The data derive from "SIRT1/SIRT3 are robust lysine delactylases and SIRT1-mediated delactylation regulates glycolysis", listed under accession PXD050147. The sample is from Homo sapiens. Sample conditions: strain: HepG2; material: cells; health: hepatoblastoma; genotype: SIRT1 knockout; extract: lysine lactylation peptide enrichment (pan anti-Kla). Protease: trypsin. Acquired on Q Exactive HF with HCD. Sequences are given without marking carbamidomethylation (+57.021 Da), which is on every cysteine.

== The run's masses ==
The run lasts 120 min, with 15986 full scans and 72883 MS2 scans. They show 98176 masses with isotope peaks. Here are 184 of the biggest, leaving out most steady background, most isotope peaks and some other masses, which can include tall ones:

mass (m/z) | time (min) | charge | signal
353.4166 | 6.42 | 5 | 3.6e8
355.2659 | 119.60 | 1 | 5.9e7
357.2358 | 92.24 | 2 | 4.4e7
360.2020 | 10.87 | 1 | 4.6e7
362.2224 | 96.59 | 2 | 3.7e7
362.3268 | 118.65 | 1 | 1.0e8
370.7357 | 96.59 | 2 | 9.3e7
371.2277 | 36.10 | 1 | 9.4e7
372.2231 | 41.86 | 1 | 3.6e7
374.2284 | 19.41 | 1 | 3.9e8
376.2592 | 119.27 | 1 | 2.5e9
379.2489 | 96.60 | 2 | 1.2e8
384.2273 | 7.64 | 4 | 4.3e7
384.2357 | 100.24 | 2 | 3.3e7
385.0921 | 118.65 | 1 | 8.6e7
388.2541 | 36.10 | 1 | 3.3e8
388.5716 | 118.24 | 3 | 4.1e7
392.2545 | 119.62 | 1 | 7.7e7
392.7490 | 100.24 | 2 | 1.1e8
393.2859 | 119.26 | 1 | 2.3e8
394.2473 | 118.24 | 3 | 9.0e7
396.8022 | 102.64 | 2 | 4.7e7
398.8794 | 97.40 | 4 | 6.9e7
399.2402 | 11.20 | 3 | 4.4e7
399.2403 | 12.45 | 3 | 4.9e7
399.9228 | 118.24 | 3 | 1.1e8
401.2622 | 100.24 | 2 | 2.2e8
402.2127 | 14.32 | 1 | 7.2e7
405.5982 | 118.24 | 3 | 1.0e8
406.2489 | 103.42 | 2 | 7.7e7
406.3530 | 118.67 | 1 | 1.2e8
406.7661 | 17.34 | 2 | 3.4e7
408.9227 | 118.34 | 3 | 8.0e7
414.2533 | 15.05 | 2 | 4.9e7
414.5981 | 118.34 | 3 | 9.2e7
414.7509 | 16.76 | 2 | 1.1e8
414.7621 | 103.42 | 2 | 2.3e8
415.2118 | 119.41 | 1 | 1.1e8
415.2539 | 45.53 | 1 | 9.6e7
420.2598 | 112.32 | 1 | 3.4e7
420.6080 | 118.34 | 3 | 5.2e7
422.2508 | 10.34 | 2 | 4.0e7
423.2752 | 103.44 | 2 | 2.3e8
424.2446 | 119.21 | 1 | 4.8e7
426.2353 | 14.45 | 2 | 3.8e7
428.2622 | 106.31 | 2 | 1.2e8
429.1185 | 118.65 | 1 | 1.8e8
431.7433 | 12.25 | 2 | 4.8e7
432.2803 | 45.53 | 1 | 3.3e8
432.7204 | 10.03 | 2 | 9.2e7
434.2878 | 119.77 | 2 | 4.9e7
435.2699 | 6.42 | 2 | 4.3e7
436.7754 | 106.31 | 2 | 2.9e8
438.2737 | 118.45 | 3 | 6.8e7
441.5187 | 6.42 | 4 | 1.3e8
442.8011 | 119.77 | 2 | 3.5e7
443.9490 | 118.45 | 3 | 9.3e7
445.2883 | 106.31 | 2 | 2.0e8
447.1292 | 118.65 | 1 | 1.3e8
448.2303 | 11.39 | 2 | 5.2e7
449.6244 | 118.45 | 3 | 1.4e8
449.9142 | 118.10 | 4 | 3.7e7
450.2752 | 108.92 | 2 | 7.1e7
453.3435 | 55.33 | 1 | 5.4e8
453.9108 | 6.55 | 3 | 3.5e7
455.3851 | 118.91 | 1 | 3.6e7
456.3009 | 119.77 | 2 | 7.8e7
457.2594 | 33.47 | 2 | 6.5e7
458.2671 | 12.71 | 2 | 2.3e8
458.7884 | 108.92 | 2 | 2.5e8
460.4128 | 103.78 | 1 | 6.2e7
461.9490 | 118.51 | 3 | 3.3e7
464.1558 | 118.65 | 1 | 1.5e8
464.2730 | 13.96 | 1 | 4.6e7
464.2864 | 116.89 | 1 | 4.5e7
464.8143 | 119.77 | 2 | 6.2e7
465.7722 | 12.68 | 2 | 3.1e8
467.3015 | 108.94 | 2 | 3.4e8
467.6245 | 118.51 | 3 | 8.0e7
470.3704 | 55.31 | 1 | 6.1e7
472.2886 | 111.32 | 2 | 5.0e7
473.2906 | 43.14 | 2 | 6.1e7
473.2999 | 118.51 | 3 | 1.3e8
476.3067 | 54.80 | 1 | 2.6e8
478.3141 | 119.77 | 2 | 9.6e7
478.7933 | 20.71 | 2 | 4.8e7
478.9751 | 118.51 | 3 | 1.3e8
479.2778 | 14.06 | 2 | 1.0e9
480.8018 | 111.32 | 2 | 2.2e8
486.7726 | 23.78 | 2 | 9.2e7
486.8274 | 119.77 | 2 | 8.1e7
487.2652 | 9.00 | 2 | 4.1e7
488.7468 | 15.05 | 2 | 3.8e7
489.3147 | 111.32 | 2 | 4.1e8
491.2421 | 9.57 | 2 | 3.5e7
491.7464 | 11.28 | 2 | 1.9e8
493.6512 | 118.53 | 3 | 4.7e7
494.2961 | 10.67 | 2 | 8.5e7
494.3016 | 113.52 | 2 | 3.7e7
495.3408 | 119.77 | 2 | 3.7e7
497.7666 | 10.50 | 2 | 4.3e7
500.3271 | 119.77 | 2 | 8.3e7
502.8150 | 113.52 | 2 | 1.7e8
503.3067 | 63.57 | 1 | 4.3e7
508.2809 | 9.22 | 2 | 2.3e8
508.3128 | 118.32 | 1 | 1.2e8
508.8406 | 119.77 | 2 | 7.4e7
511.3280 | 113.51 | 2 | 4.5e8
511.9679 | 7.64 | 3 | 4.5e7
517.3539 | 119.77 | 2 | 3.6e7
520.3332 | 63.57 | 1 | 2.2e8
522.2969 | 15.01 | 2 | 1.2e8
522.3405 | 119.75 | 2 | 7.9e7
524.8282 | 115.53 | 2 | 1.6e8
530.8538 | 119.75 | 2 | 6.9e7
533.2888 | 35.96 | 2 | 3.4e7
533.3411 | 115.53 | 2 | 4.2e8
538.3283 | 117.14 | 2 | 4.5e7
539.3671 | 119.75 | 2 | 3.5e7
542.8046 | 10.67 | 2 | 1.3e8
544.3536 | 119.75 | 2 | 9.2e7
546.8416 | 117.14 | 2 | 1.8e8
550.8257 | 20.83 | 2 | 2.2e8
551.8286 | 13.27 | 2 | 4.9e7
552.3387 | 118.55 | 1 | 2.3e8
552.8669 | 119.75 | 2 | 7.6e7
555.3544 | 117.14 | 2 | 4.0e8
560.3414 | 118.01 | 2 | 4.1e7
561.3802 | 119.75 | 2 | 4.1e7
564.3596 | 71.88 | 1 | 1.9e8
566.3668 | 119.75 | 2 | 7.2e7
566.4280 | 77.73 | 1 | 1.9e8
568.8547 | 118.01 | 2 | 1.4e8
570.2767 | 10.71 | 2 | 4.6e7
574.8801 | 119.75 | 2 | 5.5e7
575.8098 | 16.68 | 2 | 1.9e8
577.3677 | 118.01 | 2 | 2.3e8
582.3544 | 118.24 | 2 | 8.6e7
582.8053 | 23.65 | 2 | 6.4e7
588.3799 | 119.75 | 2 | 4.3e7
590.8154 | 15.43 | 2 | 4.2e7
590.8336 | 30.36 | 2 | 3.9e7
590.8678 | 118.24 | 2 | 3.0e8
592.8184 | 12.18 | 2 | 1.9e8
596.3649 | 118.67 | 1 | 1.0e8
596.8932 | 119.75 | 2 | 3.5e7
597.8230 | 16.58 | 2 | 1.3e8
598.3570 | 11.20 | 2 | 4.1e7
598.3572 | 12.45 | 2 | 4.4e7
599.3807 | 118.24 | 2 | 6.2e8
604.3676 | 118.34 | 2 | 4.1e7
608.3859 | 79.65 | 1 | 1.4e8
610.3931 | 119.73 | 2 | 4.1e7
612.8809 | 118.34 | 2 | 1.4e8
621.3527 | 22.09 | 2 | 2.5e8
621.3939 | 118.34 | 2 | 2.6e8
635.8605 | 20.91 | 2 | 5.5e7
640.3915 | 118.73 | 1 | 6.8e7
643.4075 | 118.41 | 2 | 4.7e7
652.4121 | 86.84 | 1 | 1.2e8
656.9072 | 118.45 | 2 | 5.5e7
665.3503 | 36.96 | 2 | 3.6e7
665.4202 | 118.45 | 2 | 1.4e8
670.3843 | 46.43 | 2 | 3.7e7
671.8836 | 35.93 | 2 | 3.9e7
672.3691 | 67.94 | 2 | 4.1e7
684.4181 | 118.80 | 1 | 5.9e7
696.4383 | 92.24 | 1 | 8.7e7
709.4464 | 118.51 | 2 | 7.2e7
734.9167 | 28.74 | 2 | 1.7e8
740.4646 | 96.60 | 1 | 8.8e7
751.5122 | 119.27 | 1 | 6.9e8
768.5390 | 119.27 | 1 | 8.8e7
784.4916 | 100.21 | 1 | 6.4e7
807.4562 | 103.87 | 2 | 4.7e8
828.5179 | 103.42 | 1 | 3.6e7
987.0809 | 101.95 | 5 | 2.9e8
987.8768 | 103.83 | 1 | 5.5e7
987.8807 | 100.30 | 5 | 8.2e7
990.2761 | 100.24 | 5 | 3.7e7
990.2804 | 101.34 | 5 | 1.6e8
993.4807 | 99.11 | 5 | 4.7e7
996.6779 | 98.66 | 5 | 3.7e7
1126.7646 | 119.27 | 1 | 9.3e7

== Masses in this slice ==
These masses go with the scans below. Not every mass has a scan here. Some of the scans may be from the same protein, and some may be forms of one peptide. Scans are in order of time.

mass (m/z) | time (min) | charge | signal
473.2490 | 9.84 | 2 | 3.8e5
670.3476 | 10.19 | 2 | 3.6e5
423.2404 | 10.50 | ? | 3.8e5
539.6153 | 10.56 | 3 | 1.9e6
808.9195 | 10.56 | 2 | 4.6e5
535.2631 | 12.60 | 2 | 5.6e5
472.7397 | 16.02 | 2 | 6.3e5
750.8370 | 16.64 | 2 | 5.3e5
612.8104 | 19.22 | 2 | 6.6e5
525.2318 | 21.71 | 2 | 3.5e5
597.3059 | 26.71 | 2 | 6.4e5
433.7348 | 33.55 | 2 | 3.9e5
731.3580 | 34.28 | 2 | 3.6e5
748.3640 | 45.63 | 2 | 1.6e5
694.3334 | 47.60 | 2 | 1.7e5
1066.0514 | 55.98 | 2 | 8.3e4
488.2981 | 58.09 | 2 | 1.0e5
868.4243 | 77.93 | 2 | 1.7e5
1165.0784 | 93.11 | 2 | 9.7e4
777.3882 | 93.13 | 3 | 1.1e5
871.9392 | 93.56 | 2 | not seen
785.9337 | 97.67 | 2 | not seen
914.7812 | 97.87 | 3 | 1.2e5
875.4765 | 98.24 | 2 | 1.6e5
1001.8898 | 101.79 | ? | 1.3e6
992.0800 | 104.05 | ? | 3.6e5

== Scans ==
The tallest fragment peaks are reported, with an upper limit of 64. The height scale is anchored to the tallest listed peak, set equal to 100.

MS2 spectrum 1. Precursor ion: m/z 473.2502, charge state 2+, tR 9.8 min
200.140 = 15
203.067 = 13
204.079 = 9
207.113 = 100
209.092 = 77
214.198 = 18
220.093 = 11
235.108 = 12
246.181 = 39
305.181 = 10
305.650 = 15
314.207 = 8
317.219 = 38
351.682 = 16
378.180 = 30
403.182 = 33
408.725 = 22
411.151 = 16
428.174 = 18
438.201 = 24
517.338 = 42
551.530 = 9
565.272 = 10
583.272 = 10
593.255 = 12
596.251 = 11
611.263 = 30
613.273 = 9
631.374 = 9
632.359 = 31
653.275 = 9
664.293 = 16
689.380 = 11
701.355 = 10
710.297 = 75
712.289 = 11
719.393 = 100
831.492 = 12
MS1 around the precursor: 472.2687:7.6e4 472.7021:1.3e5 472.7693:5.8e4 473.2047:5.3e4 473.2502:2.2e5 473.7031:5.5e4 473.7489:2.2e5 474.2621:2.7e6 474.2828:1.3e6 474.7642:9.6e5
Labelled peaks: y2 +VK = 246.181, y3 +A = 317.219, y4 +K[Lactyl] = 517.338, y5 +D = 632.359, y6 +S = 719.393, y7²⁺ +P = 408.725, y6-NH3²⁺ = 351.682, b2-H2O = 209.092, b4-H2O = 411.151, b5-H2O = 611.263, int(SD) = 203.067, int(SDK[Lactyl]) = 403.182
Leading candidate: EPSDK[Lactyl]AVK, 0.90
Source protein: Matrin-3 (MATR3, P43243)

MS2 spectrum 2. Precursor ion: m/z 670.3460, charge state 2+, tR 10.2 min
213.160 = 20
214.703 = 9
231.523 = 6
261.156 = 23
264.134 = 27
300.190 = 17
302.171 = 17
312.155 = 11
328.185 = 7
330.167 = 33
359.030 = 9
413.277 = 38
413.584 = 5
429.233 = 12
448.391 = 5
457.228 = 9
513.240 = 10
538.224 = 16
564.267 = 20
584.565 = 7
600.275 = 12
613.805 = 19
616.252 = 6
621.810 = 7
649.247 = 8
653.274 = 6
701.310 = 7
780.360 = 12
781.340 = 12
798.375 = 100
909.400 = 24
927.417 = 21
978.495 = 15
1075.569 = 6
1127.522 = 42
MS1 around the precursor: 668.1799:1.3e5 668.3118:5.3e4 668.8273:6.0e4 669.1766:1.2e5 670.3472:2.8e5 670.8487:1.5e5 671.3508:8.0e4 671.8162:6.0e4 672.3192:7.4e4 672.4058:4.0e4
Labelled peaks: y2 +NK = 261.156, y4 +HD = 513.240, y5 +S = 600.275, y7 +PT = 798.375, y8 +E = 927.417, y9²⁺ +K[Lactyl] = 564.267, y10²⁺ +V = 613.805, b2 +IV = 213.160, b3 +K[Lactyl] = 413.277, y7-H2O = 780.360, y7-NH3 = 781.340, y8-H2O = 909.400, int(VK[Lactyl]) = 300.190, int(K[Lactyl]E-CO) = 302.171, int(K[Lactyl]E-H2O) = 312.155, int(K[Lactyl]E) = 330.167, int(VK[Lactyl]E) = 429.233, int(PTSHD) = 538.224
Leading candidate: IVK[Lactyl]EPTSHDNK, 0.75
Source protein: E3 SUMO-protein ligase RanBP2 (RANBP2, P49792), if the peptide is right

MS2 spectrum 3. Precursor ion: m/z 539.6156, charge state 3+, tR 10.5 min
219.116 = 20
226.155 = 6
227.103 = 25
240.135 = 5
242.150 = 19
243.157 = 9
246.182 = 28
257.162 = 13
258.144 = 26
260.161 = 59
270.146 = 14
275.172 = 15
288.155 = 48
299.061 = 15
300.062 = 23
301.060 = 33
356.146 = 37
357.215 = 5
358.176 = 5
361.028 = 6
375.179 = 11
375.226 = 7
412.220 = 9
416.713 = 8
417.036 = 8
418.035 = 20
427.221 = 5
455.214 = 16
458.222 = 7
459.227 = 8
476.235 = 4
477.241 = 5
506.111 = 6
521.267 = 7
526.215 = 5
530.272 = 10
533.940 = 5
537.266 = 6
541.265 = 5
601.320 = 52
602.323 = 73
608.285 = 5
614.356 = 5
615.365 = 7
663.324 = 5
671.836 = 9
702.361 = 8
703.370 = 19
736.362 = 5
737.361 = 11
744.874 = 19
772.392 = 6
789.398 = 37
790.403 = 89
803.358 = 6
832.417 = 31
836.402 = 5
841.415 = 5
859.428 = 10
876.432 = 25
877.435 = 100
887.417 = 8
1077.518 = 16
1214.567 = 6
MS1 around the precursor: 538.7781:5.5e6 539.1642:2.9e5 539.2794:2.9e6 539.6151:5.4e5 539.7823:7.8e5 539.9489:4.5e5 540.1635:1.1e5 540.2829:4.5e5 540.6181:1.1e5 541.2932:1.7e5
Labelled peaks: y2 +QK = 275.172, y4 +FD = 537.266, y8 = 1077.518, y12²⁺ = 744.874, b2 +KP = 226.155, b4 +EG = 412.220, b11²⁺ = 671.836, y2-H2O = 257.162, y2-NH3 = 258.144, y12-NH3²⁺ = 736.362, b11-NH3²⁺ = 663.324, p-NH3³⁺ = 533.940
Leading candidate: KPEGKPDQK[Lactyl]FDQK, 0.40
Source protein: Matrin-3 (MATR3, P43243), if the peptide is right

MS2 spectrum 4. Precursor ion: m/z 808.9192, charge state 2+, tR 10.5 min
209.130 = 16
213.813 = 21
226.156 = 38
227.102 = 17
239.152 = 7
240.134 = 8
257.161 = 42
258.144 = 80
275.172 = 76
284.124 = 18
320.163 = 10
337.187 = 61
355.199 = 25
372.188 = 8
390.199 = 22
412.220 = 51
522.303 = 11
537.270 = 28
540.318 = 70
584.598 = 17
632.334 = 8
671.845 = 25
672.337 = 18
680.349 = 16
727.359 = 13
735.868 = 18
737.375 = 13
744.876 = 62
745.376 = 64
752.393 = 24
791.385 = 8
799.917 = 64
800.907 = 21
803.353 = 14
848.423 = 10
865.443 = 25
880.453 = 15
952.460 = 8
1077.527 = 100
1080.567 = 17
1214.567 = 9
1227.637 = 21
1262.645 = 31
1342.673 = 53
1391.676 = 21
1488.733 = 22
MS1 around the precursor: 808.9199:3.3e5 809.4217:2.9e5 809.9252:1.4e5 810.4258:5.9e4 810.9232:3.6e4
Labelled peaks: y2 +QK = 275.172, y3 +D = 390.199, y4 +F = 537.270, y5 +K[Lactyl] = 737.375, y6 +Q = 865.443, y8 +PD = 1077.527, y10 +GK = 1262.645, y11 +E = 1391.676, y12 +P = 1488.733, y12²⁺ = 744.876, b2 +KP = 226.156, b3 +E = 355.199, b4 +G = 412.220, b5 +K = 540.318, b7 +PD = 752.393, b8 +Q = 880.453, b9 +K[Lactyl] = 1080.567, b10 +F = 1227.637, b11 +D = 1342.673, b11²⁺ = 671.845, b12²⁺ +Q = 735.868, y2-H2O = 257.161, y2-NH3 = 258.144, y3-H2O = 372.188, y6-NH3 = 848.423, b2-NH3 = 209.130, b3-H2O = 337.187, b5-H2O = 522.303, b12-NH3²⁺ = 727.359, p-H2O²⁺ = 799.917, int(PE) = 227.102, int(PEG) = 284.124, y12²⁺ M+1 = 745.376
Leading candidate: KPEGKPDQK[Lactyl]FDQK, 0.75
Source protein: Matrin-3 (MATR3, P43243), if the peptide is right

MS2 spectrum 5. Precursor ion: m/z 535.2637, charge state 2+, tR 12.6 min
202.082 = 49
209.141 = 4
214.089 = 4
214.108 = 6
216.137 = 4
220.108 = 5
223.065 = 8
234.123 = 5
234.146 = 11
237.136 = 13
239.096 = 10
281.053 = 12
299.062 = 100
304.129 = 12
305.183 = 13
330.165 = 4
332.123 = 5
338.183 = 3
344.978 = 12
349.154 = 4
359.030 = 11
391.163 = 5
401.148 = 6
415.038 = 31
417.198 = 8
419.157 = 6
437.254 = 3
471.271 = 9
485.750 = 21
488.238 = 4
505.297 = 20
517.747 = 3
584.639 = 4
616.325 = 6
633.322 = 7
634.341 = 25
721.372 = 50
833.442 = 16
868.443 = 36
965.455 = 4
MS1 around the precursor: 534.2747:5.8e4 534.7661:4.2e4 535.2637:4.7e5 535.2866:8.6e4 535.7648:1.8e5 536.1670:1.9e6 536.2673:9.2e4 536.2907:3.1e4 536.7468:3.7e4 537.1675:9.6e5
Labelled peaks: y2 +SK = 234.146, y3 +A = 305.183, y4 +K[Lactyl] = 505.297, y5 +E = 634.341, y6 +S = 721.372, y7 +F = 868.443, b2 +SN = 202.082, b3 +F = 349.154, y2-H2O = 216.137, y5-H2O = 616.325, y8-NH3 = 965.455, b3-NH3 = 332.123, b4-NH3 = 419.157, int(EK[Lactyl]) = 330.165, int(SEK[Lactyl]) = 417.198, int(SEK[Lactyl]A) = 488.238
Leading candidate: SNFSEK[Lactyl]ASK, 0.75
Source protein: E3 SUMO-protein ligase RanBP2 (RANBP2, P49792), if the peptide is right

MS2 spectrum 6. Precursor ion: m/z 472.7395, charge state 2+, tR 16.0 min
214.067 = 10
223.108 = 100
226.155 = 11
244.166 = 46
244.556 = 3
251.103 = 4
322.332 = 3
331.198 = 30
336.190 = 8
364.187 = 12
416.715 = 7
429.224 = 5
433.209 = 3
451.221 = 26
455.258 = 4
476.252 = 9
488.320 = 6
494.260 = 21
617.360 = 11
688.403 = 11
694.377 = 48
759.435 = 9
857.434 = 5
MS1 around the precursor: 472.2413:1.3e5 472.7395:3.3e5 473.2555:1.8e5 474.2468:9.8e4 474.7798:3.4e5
Labelled peaks: y2 +PK = 244.166, y3 +S = 331.198, y4 +Y = 494.260, y5 +K[Lactyl] = 694.377, y6 +Y = 857.434, y6²⁺ = 429.224, b2 +SY = 251.103, b3 +K[Lactyl] = 451.221, y2-H2O = 226.155, y4-H2O = 476.252, b3-H2O = 433.209, a2 = 223.108, int(YK[Lactyl]-CO) = 336.190, int(YK[Lactyl]) = 364.187
Leading candidate: SYK[Lactyl]YSPK, 0.75
Source protein: E3 SUMO-protein ligase RanBP2 (RANBP2, P49792) (or a close relative), if the peptide is right

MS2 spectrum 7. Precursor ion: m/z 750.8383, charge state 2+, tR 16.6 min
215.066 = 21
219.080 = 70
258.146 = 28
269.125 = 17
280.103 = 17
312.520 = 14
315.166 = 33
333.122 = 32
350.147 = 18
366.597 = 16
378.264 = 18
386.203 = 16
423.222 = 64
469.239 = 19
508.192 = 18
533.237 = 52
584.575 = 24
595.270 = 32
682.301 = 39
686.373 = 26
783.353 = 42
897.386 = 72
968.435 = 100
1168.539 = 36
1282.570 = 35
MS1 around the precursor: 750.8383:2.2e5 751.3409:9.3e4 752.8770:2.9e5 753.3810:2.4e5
Labelled peaks: y3 +FEK = 423.222, y5 +GD = 595.270, y6 +S = 682.301, y7 +T = 783.353, y8 +N = 897.386, y9 +A = 968.435, y10 +K[Lactyl] = 1168.539, y11 +N = 1282.570, b2 +M[Oxidation]A = 219.080, b3 +N = 333.122, b4 +K[Lactyl] = 533.237, y2-H2O = 258.146, b3-CH4SO = 269.125, b4-CH4SO = 469.239, int(NK[Lactyl]) = 315.166, int(ANK[Lactyl]) = 386.203
Leading candidate: M[Oxidation]ANK[Lactyl]ANTSGDFEK, 0.75
Source protein: E3 SUMO-protein ligase RanBP2 (RANBP2, P49792) (or a close relative), if the peptide is right

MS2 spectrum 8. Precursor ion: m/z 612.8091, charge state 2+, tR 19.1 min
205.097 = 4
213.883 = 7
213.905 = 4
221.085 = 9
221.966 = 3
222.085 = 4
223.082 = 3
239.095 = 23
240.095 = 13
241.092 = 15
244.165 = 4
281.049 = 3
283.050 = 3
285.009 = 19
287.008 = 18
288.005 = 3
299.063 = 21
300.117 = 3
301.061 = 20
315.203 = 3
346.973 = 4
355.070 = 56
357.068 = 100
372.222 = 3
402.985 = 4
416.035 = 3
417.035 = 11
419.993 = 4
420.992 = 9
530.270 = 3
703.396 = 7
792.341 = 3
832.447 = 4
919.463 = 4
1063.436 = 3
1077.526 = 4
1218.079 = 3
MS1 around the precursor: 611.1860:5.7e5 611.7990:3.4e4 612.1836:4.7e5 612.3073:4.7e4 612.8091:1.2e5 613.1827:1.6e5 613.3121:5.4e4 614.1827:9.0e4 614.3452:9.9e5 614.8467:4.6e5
Labelled peaks: y2 +PK = 244.165, y3 +A = 315.203, y6 +TSK[Lactyl] = 703.396, y7 +E = 832.447, y8 +S = 919.463, y10 +GT = 1077.526, b2 +FG = 205.097, y10-H2O²⁺ = 530.270
Leading candidate: FGTSETSK[Lactyl]APK, 0.40
Source protein: E3 SUMO-protein ligase RanBP2 (RANBP2, P49792), if the peptide is right

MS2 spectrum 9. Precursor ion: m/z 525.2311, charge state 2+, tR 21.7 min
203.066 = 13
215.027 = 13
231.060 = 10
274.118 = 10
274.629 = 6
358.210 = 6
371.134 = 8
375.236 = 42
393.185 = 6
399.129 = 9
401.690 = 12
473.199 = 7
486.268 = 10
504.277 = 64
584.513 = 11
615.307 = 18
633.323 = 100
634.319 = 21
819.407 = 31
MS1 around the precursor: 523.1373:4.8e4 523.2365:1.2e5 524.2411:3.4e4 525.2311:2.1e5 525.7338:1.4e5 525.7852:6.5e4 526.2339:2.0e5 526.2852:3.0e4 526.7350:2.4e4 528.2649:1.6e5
Labelled peaks: y2 +K[Lactyl]R = 375.236, y3 +E = 504.277, y4 +E = 633.323, y5 +W = 819.407, b2 +DD = 231.060, y2-NH3 = 358.210, y3-H2O = 486.268, y4-H2O = 615.307, y5-NH3²⁺ = 401.690, b3-H2O = 399.129, a2 = 203.066
Leading candidate: DDWEEK[Lactyl]R, 0.75
Source protein: Matrin-3 (MATR3, P43243), if the peptide is right

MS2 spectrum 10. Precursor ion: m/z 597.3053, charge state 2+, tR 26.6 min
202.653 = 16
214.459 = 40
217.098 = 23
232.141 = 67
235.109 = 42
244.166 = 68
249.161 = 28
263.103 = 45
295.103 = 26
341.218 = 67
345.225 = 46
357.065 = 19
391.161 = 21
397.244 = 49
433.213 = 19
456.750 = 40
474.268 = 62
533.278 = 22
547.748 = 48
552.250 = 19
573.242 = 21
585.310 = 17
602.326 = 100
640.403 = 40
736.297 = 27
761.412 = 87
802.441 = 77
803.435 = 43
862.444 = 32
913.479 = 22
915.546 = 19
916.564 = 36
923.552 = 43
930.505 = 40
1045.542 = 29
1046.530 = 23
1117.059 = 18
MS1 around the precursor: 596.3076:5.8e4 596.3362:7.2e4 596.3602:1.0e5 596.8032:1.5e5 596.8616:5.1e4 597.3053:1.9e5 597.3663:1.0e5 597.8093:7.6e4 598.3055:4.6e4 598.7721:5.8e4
Labelled peaks: y2 +GR = 232.141, y3 +L = 345.225, y4 +E = 474.268, y5 +Q = 602.326, y6 +K[Lactyl] = 802.441, y7 +Q = 930.505, b2 +FD = 263.103, b3 +Q = 391.161, y7-NH3 = 913.479, y7-H2O²⁺ = 456.750, a2 = 235.109
Leading candidate: FDQK[Lactyl]QELGR via the M+1 peak, 0.90
Source protein: Matrin-3 (MATR3, P43243)

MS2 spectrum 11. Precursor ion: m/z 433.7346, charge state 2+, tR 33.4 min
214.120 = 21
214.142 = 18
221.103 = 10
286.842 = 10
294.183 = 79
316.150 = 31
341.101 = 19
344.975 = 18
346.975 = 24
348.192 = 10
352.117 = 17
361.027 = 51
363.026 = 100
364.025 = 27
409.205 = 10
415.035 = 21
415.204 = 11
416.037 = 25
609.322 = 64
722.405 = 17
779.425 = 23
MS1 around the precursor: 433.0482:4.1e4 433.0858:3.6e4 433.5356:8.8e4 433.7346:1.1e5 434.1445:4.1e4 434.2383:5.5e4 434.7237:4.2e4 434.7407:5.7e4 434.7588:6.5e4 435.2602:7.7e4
Labelled peaks: y2 +FK = 294.183, y3 +D = 409.205, y4 +K[Lactyl] = 609.322, y5 +L = 722.405, y6 +G = 779.425
Leading candidate: SGLK[Lactyl]DFK, 0.90
Source protein: E3 SUMO-protein ligase RanBP2 (RANBP2, P49792) (or a close relative)

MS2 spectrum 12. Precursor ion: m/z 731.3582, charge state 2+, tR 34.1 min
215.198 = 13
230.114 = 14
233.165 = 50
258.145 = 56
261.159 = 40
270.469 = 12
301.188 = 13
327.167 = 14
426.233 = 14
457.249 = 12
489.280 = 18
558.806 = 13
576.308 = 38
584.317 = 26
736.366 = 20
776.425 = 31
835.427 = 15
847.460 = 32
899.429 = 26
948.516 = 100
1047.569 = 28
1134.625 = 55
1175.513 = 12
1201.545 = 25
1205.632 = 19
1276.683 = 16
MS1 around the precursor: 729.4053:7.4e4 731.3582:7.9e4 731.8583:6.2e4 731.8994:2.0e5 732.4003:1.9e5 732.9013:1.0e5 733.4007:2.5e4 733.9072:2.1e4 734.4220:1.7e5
Labelled peaks: y6 = 736.366, y7 +Y = 899.429, y10 +SSQ = 1201.545, b2 +LF = 261.159, y7-CH4SO = 835.427, a2 = 233.165
Leading candidate: LFSSQYGKM[Oxidation]ANK[Lactyl], 0.30; LFSSQYGK[Lactyl]M[Oxidation]ANK, 0.05
Positional isomers that this scan does not fully resolve.
Source protein: E3 SUMO-protein ligase RanBP2 (RANBP2, P49792) (or a close relative), if the peptide is right

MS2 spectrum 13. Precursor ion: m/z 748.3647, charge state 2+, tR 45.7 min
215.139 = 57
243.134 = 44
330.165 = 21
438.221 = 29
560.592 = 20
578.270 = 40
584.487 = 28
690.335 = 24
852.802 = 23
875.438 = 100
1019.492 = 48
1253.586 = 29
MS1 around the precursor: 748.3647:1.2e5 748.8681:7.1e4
Labelled peaks: y5 = 578.270, y7 +PK[Lactyl] = 875.438, y7²⁺ = 438.221, y9 +GS = 1019.492, y11 +SF = 1253.586, b2 +IE = 243.134, b3 +S = 330.165, a2 = 215.139
Leading candidate: IESFGSPK[Lactyl]GSVCR, 0.40
Source protein: E3 SUMO-protein ligase RanBP2 (RANBP2, P49792), if the peptide is right

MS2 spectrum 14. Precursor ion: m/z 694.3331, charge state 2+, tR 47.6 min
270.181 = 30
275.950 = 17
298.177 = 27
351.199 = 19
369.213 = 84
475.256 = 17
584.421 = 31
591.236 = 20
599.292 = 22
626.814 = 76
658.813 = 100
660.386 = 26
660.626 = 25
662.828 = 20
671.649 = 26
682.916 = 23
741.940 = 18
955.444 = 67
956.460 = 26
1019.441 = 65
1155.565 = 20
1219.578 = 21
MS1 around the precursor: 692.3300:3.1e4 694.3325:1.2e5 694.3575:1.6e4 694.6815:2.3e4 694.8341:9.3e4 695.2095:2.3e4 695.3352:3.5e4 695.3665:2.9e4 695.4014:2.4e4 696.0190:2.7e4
Labelled peaks: y5 = 599.292, y9 = 1019.441, y10 +K[Lactyl] = 1219.578, y11²⁺ +P = 658.813, b3 +APK[Lactyl] = 369.213, y10-CH4SO = 1155.565, y11-CH4SO²⁺ = 626.814, b3-H2O = 351.199
Leading candidate: APK[Lactyl]SGFEGM[Oxidation]FTK, 0.40
Source protein: E3 SUMO-protein ligase RanBP2 (RANBP2, P49792), if the peptide is right

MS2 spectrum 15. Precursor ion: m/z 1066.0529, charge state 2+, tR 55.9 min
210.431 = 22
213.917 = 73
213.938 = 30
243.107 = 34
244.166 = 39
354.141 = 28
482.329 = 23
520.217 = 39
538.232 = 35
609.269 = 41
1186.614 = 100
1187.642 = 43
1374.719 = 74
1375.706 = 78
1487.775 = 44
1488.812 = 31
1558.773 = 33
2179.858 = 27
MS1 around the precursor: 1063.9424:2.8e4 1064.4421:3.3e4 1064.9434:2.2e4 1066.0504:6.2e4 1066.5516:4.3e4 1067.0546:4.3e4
Labelled peaks: -
Leading candidate: none found

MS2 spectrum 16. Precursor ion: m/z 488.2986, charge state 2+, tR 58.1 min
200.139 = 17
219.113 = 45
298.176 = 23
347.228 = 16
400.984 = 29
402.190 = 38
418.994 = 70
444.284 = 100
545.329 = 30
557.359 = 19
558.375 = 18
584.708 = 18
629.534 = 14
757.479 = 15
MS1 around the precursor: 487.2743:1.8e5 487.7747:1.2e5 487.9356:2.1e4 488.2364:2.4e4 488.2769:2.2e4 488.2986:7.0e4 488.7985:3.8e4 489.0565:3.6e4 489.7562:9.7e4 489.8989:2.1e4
Labelled peaks: y2 +K[Lactyl]K = 347.228, y3 +P = 444.284, y4 +T = 545.329, y6 +LV = 757.479, b2 +FA = 219.113, int(PK[Lactyl]) = 298.176
Leading candidate: FALVTPK[Lactyl]K, 0.85; FALVTPKK[Lactyl], 0.05
Positional isomers that this scan does not fully resolve.
Source protein: E3 SUMO-protein ligase RanBP2 (RANBP2, P49792)

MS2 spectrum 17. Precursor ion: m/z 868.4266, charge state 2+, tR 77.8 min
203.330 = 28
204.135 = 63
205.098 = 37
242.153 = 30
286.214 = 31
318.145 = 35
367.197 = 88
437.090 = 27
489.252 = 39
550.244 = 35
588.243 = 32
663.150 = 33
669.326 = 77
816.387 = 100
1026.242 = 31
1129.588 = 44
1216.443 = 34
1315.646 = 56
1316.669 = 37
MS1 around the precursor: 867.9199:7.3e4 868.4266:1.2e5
Labelled peaks: y2 +GK = 204.135, y3 +Y = 367.197, y6 +SSQ = 669.326, y7 +F = 816.387, y9 +K[Lactyl]L = 1129.588, y11 +GE = 1315.646, b2 +GF = 205.098, b7-H2O = 588.243
Leading candidate: GFSGAGEK[Lactyl]LFSSQYGK via the M+1 peak, 0.40
Source protein: E3 SUMO-protein ligase RanBP2 (RANBP2, P49792) (or a close relative), if the peptide is right

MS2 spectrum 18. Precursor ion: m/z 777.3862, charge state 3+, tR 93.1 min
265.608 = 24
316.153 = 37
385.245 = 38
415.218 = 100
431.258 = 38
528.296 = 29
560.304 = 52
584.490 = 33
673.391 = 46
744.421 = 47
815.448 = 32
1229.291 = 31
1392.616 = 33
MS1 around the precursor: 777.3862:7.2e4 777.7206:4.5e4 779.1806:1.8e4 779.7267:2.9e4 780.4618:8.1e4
Labelled peaks: y4 = 431.258, y5 +E = 560.304, y6 +L = 673.391, y7 +A = 744.421, y8 +A = 815.448, b3 +VDK[Lactyl] = 415.218, b4 +I = 528.296
Leading candidate: VDK[Lactyl]IEELDQENEAALENGIK via the M+1 peak, 0.40
Source protein: Matrin-3 (MATR3, P43243), if the peptide is right

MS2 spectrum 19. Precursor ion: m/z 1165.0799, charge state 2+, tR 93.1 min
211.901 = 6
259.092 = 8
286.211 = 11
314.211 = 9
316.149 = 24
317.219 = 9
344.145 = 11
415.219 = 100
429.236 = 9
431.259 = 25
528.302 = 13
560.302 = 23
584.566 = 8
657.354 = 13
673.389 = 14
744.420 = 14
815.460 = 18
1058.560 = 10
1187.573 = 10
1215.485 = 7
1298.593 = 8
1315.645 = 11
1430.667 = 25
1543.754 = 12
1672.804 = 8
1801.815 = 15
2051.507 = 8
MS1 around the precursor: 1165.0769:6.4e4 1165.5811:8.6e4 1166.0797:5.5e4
Labelled peaks: y3 +GIK = 317.219, y4 +N = 431.259, y5 +E = 560.302, y6 +L = 673.389, y7 +A = 744.420, y8 +A = 815.460, y10 +NE = 1058.560, y11 +E = 1187.573, y12 +Q = 1315.645, y13 +D = 1430.667, y14 +L = 1543.754, y15 +E = 1672.804, y16 +E = 1801.815, b3 +VDK[Lactyl] = 415.219, b4 +I = 528.302, b5 +E = 657.354, int(EE) = 259.092, int(DK[Lactyl]) = 316.149, int(DK[Lactyl]I) = 429.236
Leading candidate: VDK[Lactyl]IEELDQENEAALENGIK, 0.75
Source protein: Matrin-3 (MATR3, P43243), if the peptide is right

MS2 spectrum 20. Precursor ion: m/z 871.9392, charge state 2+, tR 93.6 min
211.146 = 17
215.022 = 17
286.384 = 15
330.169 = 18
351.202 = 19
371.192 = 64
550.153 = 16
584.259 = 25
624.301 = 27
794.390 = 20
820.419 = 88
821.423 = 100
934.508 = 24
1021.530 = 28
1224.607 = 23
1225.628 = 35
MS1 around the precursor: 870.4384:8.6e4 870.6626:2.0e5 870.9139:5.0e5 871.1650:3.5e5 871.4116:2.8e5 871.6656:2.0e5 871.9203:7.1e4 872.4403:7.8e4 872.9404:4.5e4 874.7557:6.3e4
Labelled peaks: y3 +GFK = 351.202, y6 +SAD = 624.301, y8 +PV = 820.419, y12 = 1224.607, b3-H2O = 371.192, int(IP) = 211.146, y8 M+1 = 821.423
Leading candidate: STK[Lactyl]EGFSIPVSADGFK via the M+1 peak, 0.40
Source protein: E3 SUMO-protein ligase RanBP2 (RANBP2, P49792) (or a close relative), if the peptide is right

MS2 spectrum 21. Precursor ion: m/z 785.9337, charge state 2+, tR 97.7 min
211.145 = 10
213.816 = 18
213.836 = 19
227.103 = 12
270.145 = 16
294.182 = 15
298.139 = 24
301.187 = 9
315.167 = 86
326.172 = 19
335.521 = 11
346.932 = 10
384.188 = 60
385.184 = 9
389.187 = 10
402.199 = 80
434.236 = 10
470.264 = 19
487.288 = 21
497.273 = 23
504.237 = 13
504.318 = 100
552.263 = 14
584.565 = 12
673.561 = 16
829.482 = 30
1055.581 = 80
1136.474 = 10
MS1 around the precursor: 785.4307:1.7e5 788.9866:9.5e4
Labelled peaks: y2 +FK = 294.182, y4 +PL = 504.318, y7 +PID = 829.482, y9 +PE = 1055.581, b2 +K[Lactyl]N = 315.167, b3 +S = 402.199, y4-NH3 = 487.288, b2-NH3 = 298.139, b3-H2O = 384.188, b4-H2O = 497.273, int(IP) = 211.145, int(PE) = 227.103, int(PID) = 326.172, int(PEPID) = 552.263
Leading candidate: K[Lactyl]NSIPEPIDPLFK via the M+1 peak, 0.90
Source protein: E3 SUMO-protein ligase RanBP2 (RANBP2, P49792) (or a close relative)

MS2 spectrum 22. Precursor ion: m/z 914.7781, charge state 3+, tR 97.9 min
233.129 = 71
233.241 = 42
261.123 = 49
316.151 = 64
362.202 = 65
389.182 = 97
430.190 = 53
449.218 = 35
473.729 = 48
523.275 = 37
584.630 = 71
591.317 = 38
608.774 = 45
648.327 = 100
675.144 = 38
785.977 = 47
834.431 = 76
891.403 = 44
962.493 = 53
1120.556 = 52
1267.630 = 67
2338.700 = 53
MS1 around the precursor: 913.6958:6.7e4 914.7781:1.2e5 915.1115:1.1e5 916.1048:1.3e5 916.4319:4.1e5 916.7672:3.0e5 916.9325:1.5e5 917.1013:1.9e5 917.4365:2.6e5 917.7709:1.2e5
Labelled peaks: y4 = 362.202, y6 +TQ = 591.317, y7 +G = 648.327, y9 +SV = 834.431, y10 +Q = 962.493, y12 +GT = 1120.556, y13 +F = 1267.630, b2 +DK[Lactyl] = 316.151, b3 +N = 430.190, b6 +FQW = 891.403, y11-H2O²⁺ = 523.275, b10-H2O²⁺ = 608.774
Leading candidate: DK[Lactyl]NFQWANTGAAVFGTQSVGTQSAGK, 0.40
Source protein: E3 SUMO-protein ligase RanBP2 (RANBP2, P49792), if the peptide is right

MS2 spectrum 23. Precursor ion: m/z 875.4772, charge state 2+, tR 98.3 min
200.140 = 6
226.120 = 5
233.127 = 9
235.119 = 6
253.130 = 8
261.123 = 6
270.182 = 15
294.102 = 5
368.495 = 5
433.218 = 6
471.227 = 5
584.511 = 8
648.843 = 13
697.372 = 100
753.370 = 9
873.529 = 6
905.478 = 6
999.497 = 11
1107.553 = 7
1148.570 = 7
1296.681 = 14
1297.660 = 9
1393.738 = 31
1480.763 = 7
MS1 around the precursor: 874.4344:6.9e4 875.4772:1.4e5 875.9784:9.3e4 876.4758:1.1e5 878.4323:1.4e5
Labelled peaks: y7 = 753.370, y9 +FV = 999.497, y11 +PK[Lactyl] = 1296.681, y11²⁺ = 648.843, y12 +P = 1393.738, y12²⁺ = 697.372, y13 +S = 1480.763, b3 +AVV = 270.182
Leading candidate: AVVSPPK[Lactyl]FVFGSESVK, 0.40
Source protein: E3 SUMO-protein ligase RanBP2 (RANBP2, P49792) (or a close relative), if the peptide is right

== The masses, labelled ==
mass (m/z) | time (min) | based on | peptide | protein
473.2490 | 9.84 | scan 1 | EPSDK[Lactyl]AVK | MATR3
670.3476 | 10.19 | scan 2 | IVK[Lactyl]EPTSHDNK (uncertain) | RANBP2, if the peptide is right
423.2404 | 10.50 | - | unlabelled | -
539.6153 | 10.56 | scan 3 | KPEGKPDQK[Lactyl]FDQK (only a guess) | MATR3, if the peptide is right
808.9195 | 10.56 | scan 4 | KPEGKPDQK[Lactyl]FDQK (uncertain) | MATR3, if the peptide is right
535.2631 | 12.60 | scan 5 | SNFSEK[Lactyl]ASK (uncertain) | RANBP2, if the peptide is right
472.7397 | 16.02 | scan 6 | SYK[Lactyl]YSPK (uncertain) | RANBP2 (or a close relative), if the peptide is right
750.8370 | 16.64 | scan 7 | M[Oxidation]ANK[Lactyl]ANTSGDFEK (uncertain) | RANBP2 (or a close relative), if the peptide is right
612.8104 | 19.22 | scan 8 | FGTSETSK[Lactyl]APK (only a guess) | RANBP2, if the peptide is right
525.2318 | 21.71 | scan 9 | DDWEEK[Lactyl]R (uncertain) | MATR3, if the peptide is right
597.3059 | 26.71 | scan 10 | FDQK[Lactyl]QELGR via the M+1 peak | MATR3
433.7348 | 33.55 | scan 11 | SGLK[Lactyl]DFK | RANBP2 (or a close relative)
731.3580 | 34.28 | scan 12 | LFSSQYGKM[Oxidation]ANK[Lactyl] (only a guess) | RANBP2 (or a close relative), if the peptide is right
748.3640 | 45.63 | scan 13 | IESFGSPK[Lactyl]GSVCR (only a guess) | RANBP2, if the peptide is right
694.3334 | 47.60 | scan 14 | APK[Lactyl]SGFEGM[Oxidation]FTK (only a guess) | RANBP2, if the peptide is right
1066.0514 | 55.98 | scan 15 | unlabelled | -
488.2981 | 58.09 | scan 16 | FALVTPK[Lactyl]K (site uncertain) | RANBP2
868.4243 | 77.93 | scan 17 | GFSGAGEK[Lactyl]LFSSQYGK via the M+1 peak (only a guess) | RANBP2 (or a close relative), if the peptide is right
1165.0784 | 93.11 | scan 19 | VDK[Lactyl]IEELDQENEAALENGIK (uncertain) | MATR3, if the peptide is right
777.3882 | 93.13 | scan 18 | VDK[Lactyl]IEELDQENEAALENGIK via the M+1 peak (only a guess) | MATR3, if the peptide is right
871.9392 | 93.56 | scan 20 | STK[Lactyl]EGFSIPVSADGFK via the M+1 peak (only a guess) | RANBP2 (or a close relative), if the peptide is right
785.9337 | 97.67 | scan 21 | K[Lactyl]NSIPEPIDPLFK via the M+1 peak | RANBP2 (or a close relative)
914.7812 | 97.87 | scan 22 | DK[Lactyl]NFQWANTGAAVFGTQSVGTQSAGK (only a guess) | RANBP2, if the peptide is right
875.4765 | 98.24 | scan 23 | AVVSPPK[Lactyl]FVFGSESVK (only a guess) | RANBP2 (or a close relative), if the peptide is right
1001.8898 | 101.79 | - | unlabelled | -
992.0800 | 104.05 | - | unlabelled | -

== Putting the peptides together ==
- Scans 1 and 10: 2 peptides of Matrin-3 (MATR3, P43243). These scans cover residues 488-496 and 694-701 of its 847 residues. Scans 3, 4, 9, 18 and 19 may belong here too.
- Scans 11, 16 and 21: 3 peptides of E3 SUMO-protein ligase RanBP2 (RANBP2, P49792). These scans cover residues 619-631, 1408-1415 and 2175-2181 of its 3224 residues. 2 of the peptides could also come from a close relative. Scans 2, 5, 6, 7, 8, 12, 13, 14, 17, 20, 22 and 23 may belong here too.